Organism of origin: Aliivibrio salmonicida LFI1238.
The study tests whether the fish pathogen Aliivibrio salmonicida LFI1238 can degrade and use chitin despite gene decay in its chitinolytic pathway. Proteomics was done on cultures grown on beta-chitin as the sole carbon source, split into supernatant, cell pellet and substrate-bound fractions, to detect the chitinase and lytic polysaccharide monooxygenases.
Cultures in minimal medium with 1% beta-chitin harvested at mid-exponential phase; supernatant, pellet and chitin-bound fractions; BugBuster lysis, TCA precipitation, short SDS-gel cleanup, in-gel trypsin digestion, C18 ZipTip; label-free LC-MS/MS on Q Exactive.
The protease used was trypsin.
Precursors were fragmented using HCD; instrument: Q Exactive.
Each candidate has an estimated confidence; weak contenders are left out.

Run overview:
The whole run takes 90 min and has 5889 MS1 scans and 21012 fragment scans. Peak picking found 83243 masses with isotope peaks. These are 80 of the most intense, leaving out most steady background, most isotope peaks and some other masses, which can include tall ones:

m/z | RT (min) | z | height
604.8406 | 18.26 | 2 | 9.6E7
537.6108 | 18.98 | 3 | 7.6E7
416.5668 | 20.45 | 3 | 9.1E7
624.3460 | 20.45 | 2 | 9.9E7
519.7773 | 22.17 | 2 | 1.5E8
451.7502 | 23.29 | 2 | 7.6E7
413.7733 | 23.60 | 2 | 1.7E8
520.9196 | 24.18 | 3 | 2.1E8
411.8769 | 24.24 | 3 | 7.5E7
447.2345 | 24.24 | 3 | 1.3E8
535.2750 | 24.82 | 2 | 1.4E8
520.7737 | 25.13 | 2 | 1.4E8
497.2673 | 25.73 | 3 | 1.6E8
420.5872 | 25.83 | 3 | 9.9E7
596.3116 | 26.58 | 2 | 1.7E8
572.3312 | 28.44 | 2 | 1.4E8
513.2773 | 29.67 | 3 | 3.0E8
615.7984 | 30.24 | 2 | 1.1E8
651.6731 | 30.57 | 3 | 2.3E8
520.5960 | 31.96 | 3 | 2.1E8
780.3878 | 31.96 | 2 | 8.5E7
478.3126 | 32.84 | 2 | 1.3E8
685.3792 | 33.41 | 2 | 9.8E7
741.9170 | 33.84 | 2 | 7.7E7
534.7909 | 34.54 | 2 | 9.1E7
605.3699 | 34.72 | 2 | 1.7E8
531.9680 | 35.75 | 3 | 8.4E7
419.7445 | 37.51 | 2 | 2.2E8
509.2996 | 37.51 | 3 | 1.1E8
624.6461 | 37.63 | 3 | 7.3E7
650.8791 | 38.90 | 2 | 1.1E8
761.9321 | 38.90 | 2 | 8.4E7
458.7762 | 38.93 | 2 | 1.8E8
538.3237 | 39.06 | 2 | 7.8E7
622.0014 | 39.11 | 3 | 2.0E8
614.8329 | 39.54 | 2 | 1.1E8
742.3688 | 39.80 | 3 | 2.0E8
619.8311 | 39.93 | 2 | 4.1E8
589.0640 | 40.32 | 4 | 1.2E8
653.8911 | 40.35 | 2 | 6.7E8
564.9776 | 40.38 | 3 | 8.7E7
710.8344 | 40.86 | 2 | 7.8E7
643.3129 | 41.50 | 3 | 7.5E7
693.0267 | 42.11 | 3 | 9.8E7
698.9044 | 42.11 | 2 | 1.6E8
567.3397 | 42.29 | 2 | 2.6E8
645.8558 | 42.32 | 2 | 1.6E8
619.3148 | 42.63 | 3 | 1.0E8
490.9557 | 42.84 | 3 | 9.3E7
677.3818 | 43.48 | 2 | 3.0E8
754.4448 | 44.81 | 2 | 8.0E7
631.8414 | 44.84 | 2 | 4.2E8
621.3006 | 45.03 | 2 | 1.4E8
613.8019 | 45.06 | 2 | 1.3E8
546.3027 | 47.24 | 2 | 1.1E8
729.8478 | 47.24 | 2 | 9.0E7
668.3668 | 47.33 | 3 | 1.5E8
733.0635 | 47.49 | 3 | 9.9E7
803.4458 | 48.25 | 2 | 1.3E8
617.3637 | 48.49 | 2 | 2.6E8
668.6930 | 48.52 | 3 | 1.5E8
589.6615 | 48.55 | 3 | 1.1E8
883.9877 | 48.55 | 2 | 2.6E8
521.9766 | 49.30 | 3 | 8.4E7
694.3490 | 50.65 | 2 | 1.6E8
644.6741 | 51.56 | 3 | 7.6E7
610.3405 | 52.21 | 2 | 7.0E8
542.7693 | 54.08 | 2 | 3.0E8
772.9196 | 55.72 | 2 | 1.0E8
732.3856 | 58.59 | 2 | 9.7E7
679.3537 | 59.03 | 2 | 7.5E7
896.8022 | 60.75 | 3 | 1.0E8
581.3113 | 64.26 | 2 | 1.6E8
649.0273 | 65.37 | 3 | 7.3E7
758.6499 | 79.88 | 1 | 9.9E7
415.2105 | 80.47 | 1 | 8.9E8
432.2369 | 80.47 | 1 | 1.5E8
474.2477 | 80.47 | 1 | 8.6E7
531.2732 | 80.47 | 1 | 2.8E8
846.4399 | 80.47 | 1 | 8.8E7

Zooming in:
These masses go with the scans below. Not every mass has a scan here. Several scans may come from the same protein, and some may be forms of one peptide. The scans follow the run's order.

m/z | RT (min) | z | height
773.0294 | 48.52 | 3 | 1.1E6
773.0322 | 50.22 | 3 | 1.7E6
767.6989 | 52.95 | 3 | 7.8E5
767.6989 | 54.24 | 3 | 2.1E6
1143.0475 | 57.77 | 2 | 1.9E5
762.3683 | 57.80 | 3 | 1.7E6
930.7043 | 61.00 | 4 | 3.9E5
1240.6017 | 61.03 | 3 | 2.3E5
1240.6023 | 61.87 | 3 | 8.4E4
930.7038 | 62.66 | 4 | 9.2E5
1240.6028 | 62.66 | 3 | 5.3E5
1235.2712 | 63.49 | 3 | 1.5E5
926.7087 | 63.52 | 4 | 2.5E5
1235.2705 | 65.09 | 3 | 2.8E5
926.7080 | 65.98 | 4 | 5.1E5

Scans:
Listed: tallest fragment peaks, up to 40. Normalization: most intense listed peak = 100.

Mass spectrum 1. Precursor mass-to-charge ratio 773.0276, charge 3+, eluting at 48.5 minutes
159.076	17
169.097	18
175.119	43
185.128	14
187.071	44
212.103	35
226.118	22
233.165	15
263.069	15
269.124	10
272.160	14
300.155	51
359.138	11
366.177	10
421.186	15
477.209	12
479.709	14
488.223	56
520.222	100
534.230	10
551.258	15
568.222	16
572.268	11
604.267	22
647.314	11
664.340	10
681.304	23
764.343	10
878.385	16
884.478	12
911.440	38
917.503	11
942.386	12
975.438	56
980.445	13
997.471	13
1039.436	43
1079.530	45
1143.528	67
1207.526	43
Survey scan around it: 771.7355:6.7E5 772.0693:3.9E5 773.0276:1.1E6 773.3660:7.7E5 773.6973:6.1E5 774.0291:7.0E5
Possible identities:
1. GELFGPNGPQLPAPNM(ox)LM(ox)MDR [95%]
Annotation: 159.076 [a2] | 169.097 [int. PA] | 175.119 [y1] | 187.071 [b2] | 212.103 [int. PN] | 226.118 [int. PQ] | 269.124 [int. GPN] | 272.160 [a3] | 300.155 [b3] | 359.138 [int. PNM(ox)] | 366.177 [int. PNGP] | 421.186 [y3] | 488.223 [y8-CH4SO 2+] | 520.222 [y8 2+] | 568.222 [y4] | 572.268 [y10-CH4SO 2+] | 604.267 [y10 2+] | 681.304 [y5] | 764.343 [y6-CH4SO] | 878.385 [y7-CH4SO] | 942.386 [y7] | 975.438 [y8-CH4SO] | 980.445 [b10-NH3] | 997.471 [b10] | 1039.436 [y8] | 1143.528 [y10-CH4SO] | 1207.526 [y10]

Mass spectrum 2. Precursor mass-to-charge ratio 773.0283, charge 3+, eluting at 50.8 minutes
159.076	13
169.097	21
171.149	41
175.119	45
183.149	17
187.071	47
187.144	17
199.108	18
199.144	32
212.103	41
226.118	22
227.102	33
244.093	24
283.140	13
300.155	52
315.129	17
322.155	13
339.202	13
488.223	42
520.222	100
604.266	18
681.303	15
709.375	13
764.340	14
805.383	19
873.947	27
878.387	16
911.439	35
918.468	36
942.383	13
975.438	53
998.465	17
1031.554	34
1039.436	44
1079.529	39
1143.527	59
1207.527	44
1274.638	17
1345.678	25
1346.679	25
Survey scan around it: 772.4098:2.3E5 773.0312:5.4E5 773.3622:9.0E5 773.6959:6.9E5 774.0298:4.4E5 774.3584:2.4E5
Same precursor as scan 1, but 2 min later. Shared peaks include scan 1's b3, y1, y5, y7, y8, y8 2+, y10 and y10 2+.
Possible identities:
1. GELFGPNGPQLPAPNM(ox)LM(ox)MDR [55%]
2. GELFGPNGPQLPAPNM(ox)LMM(ox)DR [30%]
The fragments leave the site open.
Annotation, assuming the first: 159.076 [a2] | 175.119 [y1] | 187.071 [b2] | 283.140 [int. GPQ] | 300.155 [b3] | 339.202 [int. PQL] | 488.223 [y8-CH4SO 2+] | 520.222 [y8 2+] | 604.266 [y10 2+] | 681.303 [y5] | 764.340 [y6-CH4SO] | 878.387 [y7-CH4SO] | 942.383 [y7] | 975.438 [y8-CH4SO] | 1039.436 [y8] | 1143.527 [y10-CH4SO] | 1207.527 [y10]

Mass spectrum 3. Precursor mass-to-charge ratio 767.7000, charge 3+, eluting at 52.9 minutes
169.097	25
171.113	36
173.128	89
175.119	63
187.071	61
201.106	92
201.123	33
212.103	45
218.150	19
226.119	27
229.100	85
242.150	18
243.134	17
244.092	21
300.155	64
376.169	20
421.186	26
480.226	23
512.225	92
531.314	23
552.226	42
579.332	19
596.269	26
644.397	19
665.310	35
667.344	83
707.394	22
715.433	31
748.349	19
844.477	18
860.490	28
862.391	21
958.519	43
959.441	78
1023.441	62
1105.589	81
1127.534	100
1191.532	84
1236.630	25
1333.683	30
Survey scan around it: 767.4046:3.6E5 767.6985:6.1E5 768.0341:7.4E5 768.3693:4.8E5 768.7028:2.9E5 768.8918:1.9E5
Compared with scan 1, this peptide measures about 15.98 Da lighter. Shared peaks include scan 1's b2, b3, y1 and y3. Moved by the same mass, divided by the ion's charge: that scan's y4 to 552.226, y5 to 665.310, y8 to 1023.441, y8 2+ to 512.225, y10 to 1191.532.
Possible identities:
1. GELFGPNGPQLPAPNM(ox)LMMDR [90%]
Annotation: 175.119 [y1] | 187.071 [b2] | 300.155 [b3] | 421.186 [y3] | 480.226 [y8-CH4SO 2+] | 512.225 [y8 2+] | 552.226 [y4] | 596.269 [y10 2+] | 665.310 [y5] | 748.349 [y6-CH4SO] | 862.391 [y7-CH4SO] | 959.441 [y8-CH4SO] | 1023.441 [y8] | 1127.534 [y10-CH4SO] | 1191.532 [y10]
Likely co-fragmented peptide: TVPMFNEALAELAK, 2+, precursor 767.40. Ions: 201.123 [b2] | 218.150 [y2] | 531.314 [y5] | 644.397 [y6] | 715.433 [y7] | 844.477 [y8] | 958.519 [y9] | 1105.589 [y10] | 1236.630 [y11] | 1333.683 [y12]

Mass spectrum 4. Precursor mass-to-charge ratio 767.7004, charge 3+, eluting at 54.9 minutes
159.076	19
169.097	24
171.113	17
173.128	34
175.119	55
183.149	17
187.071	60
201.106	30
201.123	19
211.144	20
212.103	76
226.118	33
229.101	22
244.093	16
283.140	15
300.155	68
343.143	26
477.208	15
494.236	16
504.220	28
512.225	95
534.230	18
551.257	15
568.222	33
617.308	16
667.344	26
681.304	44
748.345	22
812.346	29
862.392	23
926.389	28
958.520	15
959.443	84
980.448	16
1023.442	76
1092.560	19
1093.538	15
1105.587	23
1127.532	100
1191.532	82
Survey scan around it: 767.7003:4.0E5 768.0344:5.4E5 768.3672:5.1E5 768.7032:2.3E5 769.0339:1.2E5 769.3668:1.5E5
Possible identities:
1. GELFGPNGPQLPAPNMLM(ox)MDR [50%]
2. GELFGPNGPQLPAPNMLMM(ox)DR [40%]
The fragments leave the site open.
Annotation, assuming the first: 159.076 [a2] | 169.097 [int. PA] | 175.119 [y1] | 183.149 [int. LP-CO] | 187.071 [b2] | 211.144 [int. LP] | 212.103 [int. PN] | 226.118 [int. PQ] | 283.140 [int. GPQ] | 300.155 [b3] | 343.143 [int. PNM] | 494.236 [int. PNGPQ] | 504.220 [y4-CH4SO] | 512.225 [y8 2+] | 568.222 [y4] | 617.308 [y5-CH4SO] | 681.304 [y5] | 748.345 [y6-CH4SO] | 812.346 [y6] | 862.392 [y7-CH4SO] | 926.389 [y7] | 959.443 [y8-CH4SO] | 980.448 [b10-NH3] | 1023.442 [y8] | 1093.538 [b11-NH3] | 1127.532 [y10-CH4SO] | 1191.532 [y10]

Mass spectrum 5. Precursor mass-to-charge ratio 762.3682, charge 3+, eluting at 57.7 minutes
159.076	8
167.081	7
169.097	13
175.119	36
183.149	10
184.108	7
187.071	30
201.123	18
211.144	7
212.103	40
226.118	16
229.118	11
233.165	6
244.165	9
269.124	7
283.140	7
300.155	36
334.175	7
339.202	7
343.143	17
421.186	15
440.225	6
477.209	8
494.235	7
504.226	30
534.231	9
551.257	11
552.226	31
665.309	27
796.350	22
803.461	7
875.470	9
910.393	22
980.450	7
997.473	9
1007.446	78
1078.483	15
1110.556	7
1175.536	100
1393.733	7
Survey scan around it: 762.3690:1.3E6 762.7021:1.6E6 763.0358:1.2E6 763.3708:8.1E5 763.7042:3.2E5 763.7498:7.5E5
Against scan 3, this peptide measures about 16.00 Da lighter. The peaks in common include that scan's b2, b3, y1, y3, y4 and y5. Shifted by that mass, divided by the ion's charge: scan 3's y8 to 1007.446, y8 2+ to 504.226, y10 to 1175.536.
Possible identities:
1. GELFGPNGPQLPAPNMLMMDR [99%]
Annotation: 159.076 [a2] | 169.097 [int. PA] | 175.119 [y1] | 183.149 [int. LP-CO] | 184.108 [int. PN-CO] | 187.071 [b2] | 211.144 [int. LP] | 212.103 [int. PN] | 226.118 [int. PQ] | 269.124 [int. GPN] | 283.140 [int. GPQ] | 300.155 [b3] | 339.202 [int. PQL] | 343.143 [int. PNM] | 421.186 [y3] | 494.235 [int. PNGPQ] | 504.226 [y8 2+] | 552.226 [y4] | 665.309 [y5] | 796.350 [y6] | 910.393 [y7] | 980.450 [b10-NH3] | 997.473 [b10] | 1007.446 [y8] | 1078.483 [y9] | 1110.556 [b11] | 1175.536 [y10]

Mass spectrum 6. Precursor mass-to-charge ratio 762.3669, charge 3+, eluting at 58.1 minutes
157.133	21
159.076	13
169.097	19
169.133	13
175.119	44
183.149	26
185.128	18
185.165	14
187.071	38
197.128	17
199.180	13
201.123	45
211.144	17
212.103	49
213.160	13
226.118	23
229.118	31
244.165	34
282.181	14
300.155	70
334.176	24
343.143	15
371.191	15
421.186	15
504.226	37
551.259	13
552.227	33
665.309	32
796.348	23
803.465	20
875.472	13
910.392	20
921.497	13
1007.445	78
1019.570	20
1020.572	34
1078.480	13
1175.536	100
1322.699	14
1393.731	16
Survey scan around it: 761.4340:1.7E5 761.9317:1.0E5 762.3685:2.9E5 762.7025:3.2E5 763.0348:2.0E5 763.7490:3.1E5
The same precursor as scan 5 and at about the same time. Recurring here: scan 5's y4, y5, y6, y7, y8, y8 2+, y9 and y10.
Possible identities:
1. GELFGPNGPQLPAPNMLMMDR [99%]
Annotation: 159.076 [a2] | 169.097 [int. PA] | 175.119 [y1] | 183.149 [int. LP-CO] | 187.071 [b2] | 211.144 [int. LP] | 212.103 [int. PN] | 226.118 [int. PQ] | 282.181 [int. LPA] | 300.155 [b3] | 343.143 [int. PNM] | 421.186 [y3] | 504.226 [y8 2+] | 552.227 [y4] | 665.309 [y5] | 796.348 [y6] | 910.392 [y7] | 1007.445 [y8] | 1078.480 [y9] | 1175.536 [y10]

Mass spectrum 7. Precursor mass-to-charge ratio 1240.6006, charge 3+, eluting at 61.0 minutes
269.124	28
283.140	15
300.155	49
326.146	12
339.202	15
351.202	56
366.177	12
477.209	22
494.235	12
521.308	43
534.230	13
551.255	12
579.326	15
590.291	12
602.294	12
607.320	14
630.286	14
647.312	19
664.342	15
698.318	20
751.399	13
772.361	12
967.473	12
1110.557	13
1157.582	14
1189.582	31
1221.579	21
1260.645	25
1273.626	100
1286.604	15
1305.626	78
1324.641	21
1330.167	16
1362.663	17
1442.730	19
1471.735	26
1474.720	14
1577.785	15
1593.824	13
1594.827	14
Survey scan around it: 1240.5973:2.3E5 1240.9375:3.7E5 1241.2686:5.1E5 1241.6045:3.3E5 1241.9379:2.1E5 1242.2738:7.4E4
Possible identities:
1. GELFGPNGPQLPAPNMLM(ox)MDRIPLM(ox)SETEGLFGK [35%]
2. GELFGPNGPQLPAPNM(ox)LMMDRIPLM(ox)SETEGLFGK [30%]
3. GELFGPNGPQLPAPNMLMM(ox)DRIPLM(ox)SETEGLFGK [20%]
The fragments leave the site open.
Annotation, assuming the first: 269.124 [int. GPN] | 283.140 [int. GPQ] | 300.155 [b3] | 326.146 [int. GPNG] | 339.202 [int. PQL] | 351.202 [y3] | 366.177 [int. PNGP] | 494.235 [int. PNGPQ] | 521.308 [y5] | 607.320 [int. PNGPQL] | 698.318 [b7-NH3] | 751.399 [y7] | 772.361 [b8] | 967.473 [y9] | 1110.557 [b11] | 1189.582 [y21-CH4SO 2+] | 1221.579 [y21 2+] | 1260.645 [b13-H2O] | 1273.626 [y23-CH4SO 2+] | 1305.626 [y23 2+] | 1324.641 [y12] | 1442.730 [y26-CH4SO 2+] | 1471.735 [b15-H2O] | 1474.720 [y26 2+] | 1593.824 [y14] | 1594.827 [y14 isotope]

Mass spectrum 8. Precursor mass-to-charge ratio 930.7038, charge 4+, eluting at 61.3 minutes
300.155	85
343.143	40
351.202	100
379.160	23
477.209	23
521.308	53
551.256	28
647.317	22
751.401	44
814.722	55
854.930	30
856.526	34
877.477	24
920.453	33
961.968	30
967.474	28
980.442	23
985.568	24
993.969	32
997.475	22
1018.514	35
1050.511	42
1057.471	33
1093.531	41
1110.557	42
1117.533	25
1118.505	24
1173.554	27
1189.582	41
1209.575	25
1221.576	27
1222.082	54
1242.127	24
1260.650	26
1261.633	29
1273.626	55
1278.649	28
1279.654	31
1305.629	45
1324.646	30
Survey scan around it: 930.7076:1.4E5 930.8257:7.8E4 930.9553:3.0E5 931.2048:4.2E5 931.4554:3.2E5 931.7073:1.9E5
Against scan 1, the neutral mass is about 1402.73 Da heavier. Shared peaks include scan 1's b3 and b10. Shifted by that mass, divided by the ion's charge: scan 1's y8 2+ to 1221.576 (y21 2+ here), y10 2+ to 1305.629 (y23 2+ here).
Possible identities:
1. GELFGPNGPQLPAPNMLM(ox)MDRIPLM(ox)SETEGLFGK [80%]
2. GELFGPNGPQLPAPNMLMM(ox)DRIPLM(ox)SETEGLFGK [5%]
The fragments leave the site open.
Annotation, assuming the first: 300.155 [b3] | 343.143 [int. PNM] | 351.202 [y3] | 521.308 [y5] | 751.401 [y7] | 814.722 [y21 3+] | 854.930 [y15 2+] | 920.453 [y16 2+] | 961.968 [y17-CH4SO 2+] | 967.474 [y9] | 980.442 [b10-NH3] | 993.969 [y17 2+] | 997.475 [b10] | 1018.514 [y18-CH4SO 2+] | 1050.511 [y18 2+] | 1093.531 [b11-NH3] | 1110.557 [b11] | 1189.582 [y21-CH4SO 2+] | 1209.575 [y11-H2O] | 1221.576 [y21 2+] | 1222.082 [y21 2+ isotope] | 1260.650 [y12-CH4SO] | 1273.626 [y23-CH4SO 2+] | 1278.649 [b13] | 1279.654 [b13 isotope] | 1305.629 [y23 2+] | 1324.646 [y12]

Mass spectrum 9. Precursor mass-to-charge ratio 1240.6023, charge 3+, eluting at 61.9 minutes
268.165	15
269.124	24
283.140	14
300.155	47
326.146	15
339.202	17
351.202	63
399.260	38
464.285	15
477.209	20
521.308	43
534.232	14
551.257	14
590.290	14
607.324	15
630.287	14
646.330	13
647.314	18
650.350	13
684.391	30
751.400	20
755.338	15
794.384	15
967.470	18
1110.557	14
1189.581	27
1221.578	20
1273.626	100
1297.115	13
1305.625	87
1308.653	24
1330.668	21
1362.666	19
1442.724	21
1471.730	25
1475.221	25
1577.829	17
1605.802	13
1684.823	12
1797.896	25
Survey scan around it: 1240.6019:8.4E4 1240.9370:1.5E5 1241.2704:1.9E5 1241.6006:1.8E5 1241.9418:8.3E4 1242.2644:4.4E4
Possible identities:
1. GELFGPNGPQLPAPNM(ox)LM(ox)MDRIPLMSETEGLFGK [35%]
2. GELFGPNGPQLPAPNMLM(ox)M(ox)DRIPLMSETEGLFGK [25%]
3. GELFGPNGPQLPAPNM(ox)LMM(ox)DRIPLMSETEGLFGK [20%]
The fragments leave the site open.
Annotation, assuming the first: 269.124 [int. GPN] | 283.140 [int. GPQ] | 300.155 [b3] | 326.146 [int. GPNG] | 339.202 [int. PQL] | 351.202 [y3] | 464.285 [y4] | 521.308 [y5] | 650.350 [y6] | 751.400 [y7] | 755.338 [b8-NH3] | 967.470 [y9] | 1110.557 [b11] | 1189.581 [y21-CH4SO 2+] | 1221.578 [y21 2+] | 1273.626 [y23-CH4SO 2+] | 1297.115 [y23-NH3 2+] | 1305.625 [y23 2+] | 1308.653 [y12] | 1471.730 [b15-H2O] | 1577.829 [y14]

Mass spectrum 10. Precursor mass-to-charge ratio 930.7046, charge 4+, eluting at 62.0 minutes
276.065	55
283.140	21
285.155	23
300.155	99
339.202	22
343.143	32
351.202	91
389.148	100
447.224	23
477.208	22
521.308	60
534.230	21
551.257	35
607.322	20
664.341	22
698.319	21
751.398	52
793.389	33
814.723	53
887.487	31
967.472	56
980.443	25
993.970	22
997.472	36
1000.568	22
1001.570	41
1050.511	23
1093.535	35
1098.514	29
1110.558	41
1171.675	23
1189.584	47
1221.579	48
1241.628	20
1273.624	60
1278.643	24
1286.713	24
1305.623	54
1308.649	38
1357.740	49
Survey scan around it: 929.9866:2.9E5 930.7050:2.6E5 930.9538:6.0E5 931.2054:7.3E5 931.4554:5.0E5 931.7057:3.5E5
Against scan 1, this peptide measures about 1402.73 Da heavier. The peaks in common include that scan's b3 and b10. Moved by the same mass, divided by the ion's charge: scan 1's y8 2+ to 1221.579 (y21 2+ here), y10 2+ to 1305.623 (y23 2+ here).
Possible identities:
1. GELFGPNGPQLPAPNMLM(ox)M(ox)DRIPLMSETEGLFGK [90%]
Annotation: 283.140 [int. GPQ] | 300.155 [b3] | 339.202 [int. PQL] | 343.143 [int. PNM] | 351.202 [y3] | 447.224 [b4] | 521.308 [y5] | 607.322 [int. PNGPQL] | 698.319 [b7-NH3] | 751.398 [y7] | 814.723 [y21 3+] | 967.472 [y9] | 980.443 [b10-NH3] | 993.970 [y17 2+] | 997.472 [b10] | 1050.511 [y18 2+] | 1093.535 [b11-NH3] | 1098.514 [y10] | 1110.558 [b11] | 1189.584 [y21-CH4SO 2+] | 1221.579 [y21 2+] | 1273.624 [y23-CH4SO 2+] | 1278.643 [b13] | 1305.623 [y23 2+] | 1308.649 [y12]

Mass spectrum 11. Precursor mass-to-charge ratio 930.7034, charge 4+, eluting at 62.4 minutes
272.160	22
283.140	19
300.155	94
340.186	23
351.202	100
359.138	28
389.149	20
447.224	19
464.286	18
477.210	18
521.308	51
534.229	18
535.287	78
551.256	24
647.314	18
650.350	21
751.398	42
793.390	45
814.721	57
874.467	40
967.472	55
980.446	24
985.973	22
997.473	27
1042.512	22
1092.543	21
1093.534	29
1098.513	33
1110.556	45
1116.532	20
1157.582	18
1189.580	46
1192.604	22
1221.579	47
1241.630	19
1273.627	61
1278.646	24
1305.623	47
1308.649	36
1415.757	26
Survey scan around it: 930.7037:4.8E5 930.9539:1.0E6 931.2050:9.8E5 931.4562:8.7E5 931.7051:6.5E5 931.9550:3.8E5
Possible identities:
1. GELFGPNGPQLPAPNM(ox)LMM(ox)DRIPLMSETEGLFGK [45%]
2. GELFGPNGPQLPAPNM(ox)LM(ox)MDRIPLMSETEGLFGK [40%]
The fragments leave the site open.
Annotation, assuming the first: 272.160 [a3] | 283.140 [int. GPQ] | 300.155 [b3] | 351.202 [y3] | 359.138 [int. PNM(ox)] | 447.224 [b4] | 464.286 [y4] | 521.308 [y5] | 650.350 [y6] | 751.398 [y7] | 814.721 [y21 3+] | 967.472 [y9] | 980.446 [b10-NH3] | 985.973 [y17 2+] | 997.473 [b10] | 1042.512 [y18 2+] | 1092.543 [b11-H2O] | 1093.534 [b11-NH3] | 1098.513 [y10] | 1110.556 [b11] | 1189.580 [y21-CH4SO 2+] | 1221.579 [y21 2+] | 1273.627 [y23-CH4SO 2+] | 1278.646 [b13] | 1305.623 [y23 2+] | 1308.649 [y12]

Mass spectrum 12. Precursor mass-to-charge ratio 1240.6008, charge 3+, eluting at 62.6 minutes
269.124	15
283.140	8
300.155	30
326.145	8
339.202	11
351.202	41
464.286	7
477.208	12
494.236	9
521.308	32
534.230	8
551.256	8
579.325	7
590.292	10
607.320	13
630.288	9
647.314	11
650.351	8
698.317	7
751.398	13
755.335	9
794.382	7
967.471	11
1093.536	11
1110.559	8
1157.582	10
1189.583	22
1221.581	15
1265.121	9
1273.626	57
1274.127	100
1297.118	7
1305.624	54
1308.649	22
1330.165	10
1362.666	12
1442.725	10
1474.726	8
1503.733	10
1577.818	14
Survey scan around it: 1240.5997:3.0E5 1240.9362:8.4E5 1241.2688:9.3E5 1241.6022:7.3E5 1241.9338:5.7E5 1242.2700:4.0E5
Possible identities:
1. GELFGPNGPQLPAPNM(ox)LM(ox)MDRIPLMSETEGLFGK [35%]
2. GELFGPNGPQLPAPNMLM(ox)M(ox)DRIPLMSETEGLFGK [25%]
3. GELFGPNGPQLPAPNM(ox)LMM(ox)DRIPLMSETEGLFGK [25%]
The fragments leave the site open.
Annotation, assuming the first: 269.124 [int. GPN] | 283.140 [int. GPQ] | 300.155 [b3] | 326.145 [int. GPNG] | 339.202 [int. PQL] | 351.202 [y3] | 464.286 [y4] | 494.236 [int. PNGPQ] | 521.308 [y5] | 607.320 [int. PNGPQL] | 650.351 [y6] | 698.317 [b7-NH3] | 751.398 [y7] | 755.335 [b8-NH3] | 967.471 [y9] | 1093.536 [b11-NH3] | 1110.559 [b11] | 1189.583 [y21-CH4SO 2+] | 1221.581 [y21 2+] | 1273.626 [y23-CH4SO 2+] | 1274.127 [y23-CH4SO 2+ isotope] | 1297.118 [y23-NH3 2+] | 1305.624 [y23 2+] | 1308.649 [y12] | 1442.725 [y26-CH4SO 2+] | 1474.726 [y26 2+]

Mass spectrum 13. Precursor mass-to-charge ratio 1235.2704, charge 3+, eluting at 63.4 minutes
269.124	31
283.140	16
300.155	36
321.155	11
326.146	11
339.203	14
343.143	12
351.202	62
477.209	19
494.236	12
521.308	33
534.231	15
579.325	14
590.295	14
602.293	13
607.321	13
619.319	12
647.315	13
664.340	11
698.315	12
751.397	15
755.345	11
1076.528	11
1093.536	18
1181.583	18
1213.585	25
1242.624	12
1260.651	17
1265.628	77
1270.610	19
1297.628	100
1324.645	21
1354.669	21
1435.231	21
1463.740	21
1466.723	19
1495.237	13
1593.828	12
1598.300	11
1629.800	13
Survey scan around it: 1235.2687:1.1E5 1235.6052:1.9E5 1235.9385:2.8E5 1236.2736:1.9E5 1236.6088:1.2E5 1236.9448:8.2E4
Against scan 10, this peptide measures about 16.00 Da lighter. Recurring here: that scan's b3, y3, y5 and y7. Shifted by that mass, divided by the ion's charge: that scan's y21 2+ to 1213.585, y23 2+ to 1297.628.
Possible identities:
1. GELFGPNGPQLPAPNMLMMDRIPLM(ox)SETEGLFGK [85%]
Annotation: 269.124 [int. GPN] | 283.140 [int. GPQ] | 300.155 [b3] | 326.146 [int. GPNG] | 339.203 [int. PQL] | 343.143 [int. PNM] | 351.202 [y3] | 494.236 [int. PNGPQ] | 521.308 [y5] | 607.321 [int. PNGPQL] | 698.315 [b7-NH3] | 751.397 [y7] | 1093.536 [b11-NH3] | 1181.583 [b22-H2O 2+] | 1213.585 [y21 2+] | 1260.651 [y12-CH4SO] | 1265.628 [y23-CH4SO 2+] | 1297.628 [y23 2+] | 1324.645 [y12] | 1466.723 [y26 2+] | 1495.237 [y27 2+] | 1593.828 [y14]

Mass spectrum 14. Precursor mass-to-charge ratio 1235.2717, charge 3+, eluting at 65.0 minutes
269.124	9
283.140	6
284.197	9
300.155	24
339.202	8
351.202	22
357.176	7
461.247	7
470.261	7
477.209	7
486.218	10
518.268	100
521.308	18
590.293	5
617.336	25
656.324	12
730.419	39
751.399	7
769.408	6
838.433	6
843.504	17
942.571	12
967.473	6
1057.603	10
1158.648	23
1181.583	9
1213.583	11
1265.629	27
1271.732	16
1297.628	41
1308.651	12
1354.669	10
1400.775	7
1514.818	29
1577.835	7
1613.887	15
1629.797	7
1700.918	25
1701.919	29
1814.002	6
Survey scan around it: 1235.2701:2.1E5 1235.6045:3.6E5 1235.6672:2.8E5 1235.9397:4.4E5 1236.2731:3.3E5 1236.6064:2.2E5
Possible identities:
1. GELFGPNGPQLPAPNMLM(ox)MDRIPLMSETEGLFGK [35%]
2. GELFGPNGPQLPAPNM(ox)LMMDRIPLMSETEGLFGK [30%]
3. GELFGPNGPQLPAPNMLMM(ox)DRIPLMSETEGLFGK [25%]
The fragments leave the site open.
Annotation, assuming the first: 269.124 [int. GPN] | 283.140 [int. GPQ] | 300.155 [b3] | 339.202 [int. PQL] | 351.202 [y3] | 521.308 [y5] | 751.399 [y7] | 967.473 [y9] | 1181.583 [y21-CH4SO 2+] | 1213.583 [y21 2+] | 1265.629 [y23-CH4SO 2+] | 1297.628 [y23 2+] | 1308.651 [y12] | 1577.835 [y14]

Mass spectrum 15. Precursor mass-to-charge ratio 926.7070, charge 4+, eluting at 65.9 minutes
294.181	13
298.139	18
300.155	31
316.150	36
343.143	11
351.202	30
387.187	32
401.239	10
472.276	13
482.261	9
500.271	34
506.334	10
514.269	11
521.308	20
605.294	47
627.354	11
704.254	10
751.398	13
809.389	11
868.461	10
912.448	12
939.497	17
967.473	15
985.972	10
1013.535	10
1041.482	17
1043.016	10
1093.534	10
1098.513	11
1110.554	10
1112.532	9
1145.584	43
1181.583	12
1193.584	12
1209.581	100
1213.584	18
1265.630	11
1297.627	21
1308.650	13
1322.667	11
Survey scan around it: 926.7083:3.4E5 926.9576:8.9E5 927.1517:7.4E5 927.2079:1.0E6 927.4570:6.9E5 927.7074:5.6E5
The same neutral mass as scan 13, at another charge, but 2 min later. A modification may sit on another residue here, which would move the fragments between the two sites. Shared peaks include scan 13's b3, y3, y5, y7, y21 2+ and y23 2+.
Possible identities:
1. GELFGPNGPQLPAPNMLM(ox)MDRIPLMSETEGLFGK [70%]
2. GELFGPNGPQLPAPNMLMM(ox)DRIPLMSETEGLFGK [10%]
3. GELFGPNGPQLPAPNM(ox)LMMDRIPLMSETEGLFGK [5%]
The fragments leave the site open.
Annotation, assuming the first: 300.155 [b3] | 343.143 [int. PNM] | 351.202 [y3] | 521.308 [y5] | 751.398 [y7] | 809.389 [y21 3+] | 912.448 [y16 2+] | 967.473 [y9] | 985.972 [y17 2+] | 1093.534 [b11-NH3] | 1098.513 [y10] | 1110.554 [b11] | 1181.583 [y21-CH4SO 2+] | 1193.584 [y11-H2O] | 1213.584 [y21 2+] | 1265.630 [y23-CH4SO 2+] | 1297.627 [y23 2+] | 1308.650 [y12]

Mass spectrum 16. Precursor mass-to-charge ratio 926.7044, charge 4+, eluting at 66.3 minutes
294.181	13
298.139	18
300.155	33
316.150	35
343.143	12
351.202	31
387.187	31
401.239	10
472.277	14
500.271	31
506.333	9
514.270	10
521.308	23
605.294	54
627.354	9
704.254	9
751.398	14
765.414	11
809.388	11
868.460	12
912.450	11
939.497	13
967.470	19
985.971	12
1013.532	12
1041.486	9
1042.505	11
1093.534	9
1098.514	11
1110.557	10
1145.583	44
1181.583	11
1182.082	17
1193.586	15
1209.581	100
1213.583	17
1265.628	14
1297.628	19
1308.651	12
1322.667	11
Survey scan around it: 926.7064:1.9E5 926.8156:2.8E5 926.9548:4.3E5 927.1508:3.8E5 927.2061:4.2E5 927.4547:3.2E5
The same neutral mass as scan 13, in a different charge state, but 3 min later. A modification may sit on another residue here, which would move the fragments between the two sites. Recurring here: scan 13's b3, y3, y5, y7, y21 2+ and y23 2+.
Possible identities:
1. GELFGPNGPQLPAPNMLM(ox)MDRIPLMSETEGLFGK [75%]
2. GELFGPNGPQLPAPNMLMM(ox)DRIPLMSETEGLFGK [10%]
The fragments leave the site open.
Annotation, assuming the first: 300.155 [b3] | 343.143 [int. PNM] | 351.202 [y3] | 521.308 [y5] | 751.398 [y7] | 809.388 [y21 3+] | 912.450 [y16 2+] | 967.470 [y9] | 985.971 [y17 2+] | 1042.505 [y18 2+] | 1093.534 [b11-NH3] | 1098.514 [y10] | 1110.557 [b11] | 1181.583 [y21-CH4SO 2+] | 1182.082 [y21-CH4SO 2+ isotope] | 1193.586 [y11-H2O] | 1213.583 [y21 2+] | 1265.628 [y23-CH4SO 2+] | 1297.628 [y23 2+] | 1308.651 [y12]

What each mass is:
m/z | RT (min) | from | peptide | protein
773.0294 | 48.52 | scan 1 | GELFGPNGPQLPAPNM(ox)LM(ox)MDR | fabA
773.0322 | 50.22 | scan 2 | GELFGPNGPQLPAPNM(ox)LM(ox)MDR (site uncertain) | fabA
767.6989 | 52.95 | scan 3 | GELFGPNGPQLPAPNM(ox)LMMDR | fabA
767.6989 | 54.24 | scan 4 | GELFGPNGPQLPAPNMLM(ox)MDR (site uncertain) | fabA
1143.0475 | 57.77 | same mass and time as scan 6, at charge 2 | GELFGPNGPQLPAPNMLMMDR | fabA
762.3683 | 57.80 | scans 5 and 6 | GELFGPNGPQLPAPNMLMMDR | fabA
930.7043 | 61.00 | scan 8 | GELFGPNGPQLPAPNMLM(ox)MDRIPLM(ox)SETEGLFGK (site uncertain) | fabA
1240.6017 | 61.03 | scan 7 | GELFGPNGPQLPAPNMLM(ox)MDRIPLM(ox)SETEGLFGK (site uncertain) | fabA
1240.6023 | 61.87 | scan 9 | GELFGPNGPQLPAPNM(ox)LM(ox)MDRIPLMSETEGLFGK (site uncertain) | fabA
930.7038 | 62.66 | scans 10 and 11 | GELFGPNGPQLPAPNMLM(ox)M(ox)DRIPLMSETEGLFGK | fabA
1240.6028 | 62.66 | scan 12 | GELFGPNGPQLPAPNM(ox)LM(ox)MDRIPLMSETEGLFGK (site uncertain) | fabA
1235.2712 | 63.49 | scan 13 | GELFGPNGPQLPAPNMLMMDRIPLM(ox)SETEGLFGK | fabA
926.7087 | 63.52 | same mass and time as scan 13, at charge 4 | GELFGPNGPQLPAPNMLMMDRIPLM(ox)SETEGLFGK | fabA
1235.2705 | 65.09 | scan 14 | GELFGPNGPQLPAPNMLM(ox)MDRIPLMSETEGLFGK (site uncertain) | fabA
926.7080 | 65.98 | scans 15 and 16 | GELFGPNGPQLPAPNMLM(ox)MDRIPLMSETEGLFGK (site uncertain) | fabA

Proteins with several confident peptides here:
- Scans 1, 2, 3, 4, 5, 6, 7, 8, 9, 10, 11, 12, 13, 14, 15 and 16: 2 peptides of 3-hydroxydecanoyl-[acyl-carrier-protein] dehydratase (fabA, B6ELS3). These scans cover residues 19-52 of its 172 residues.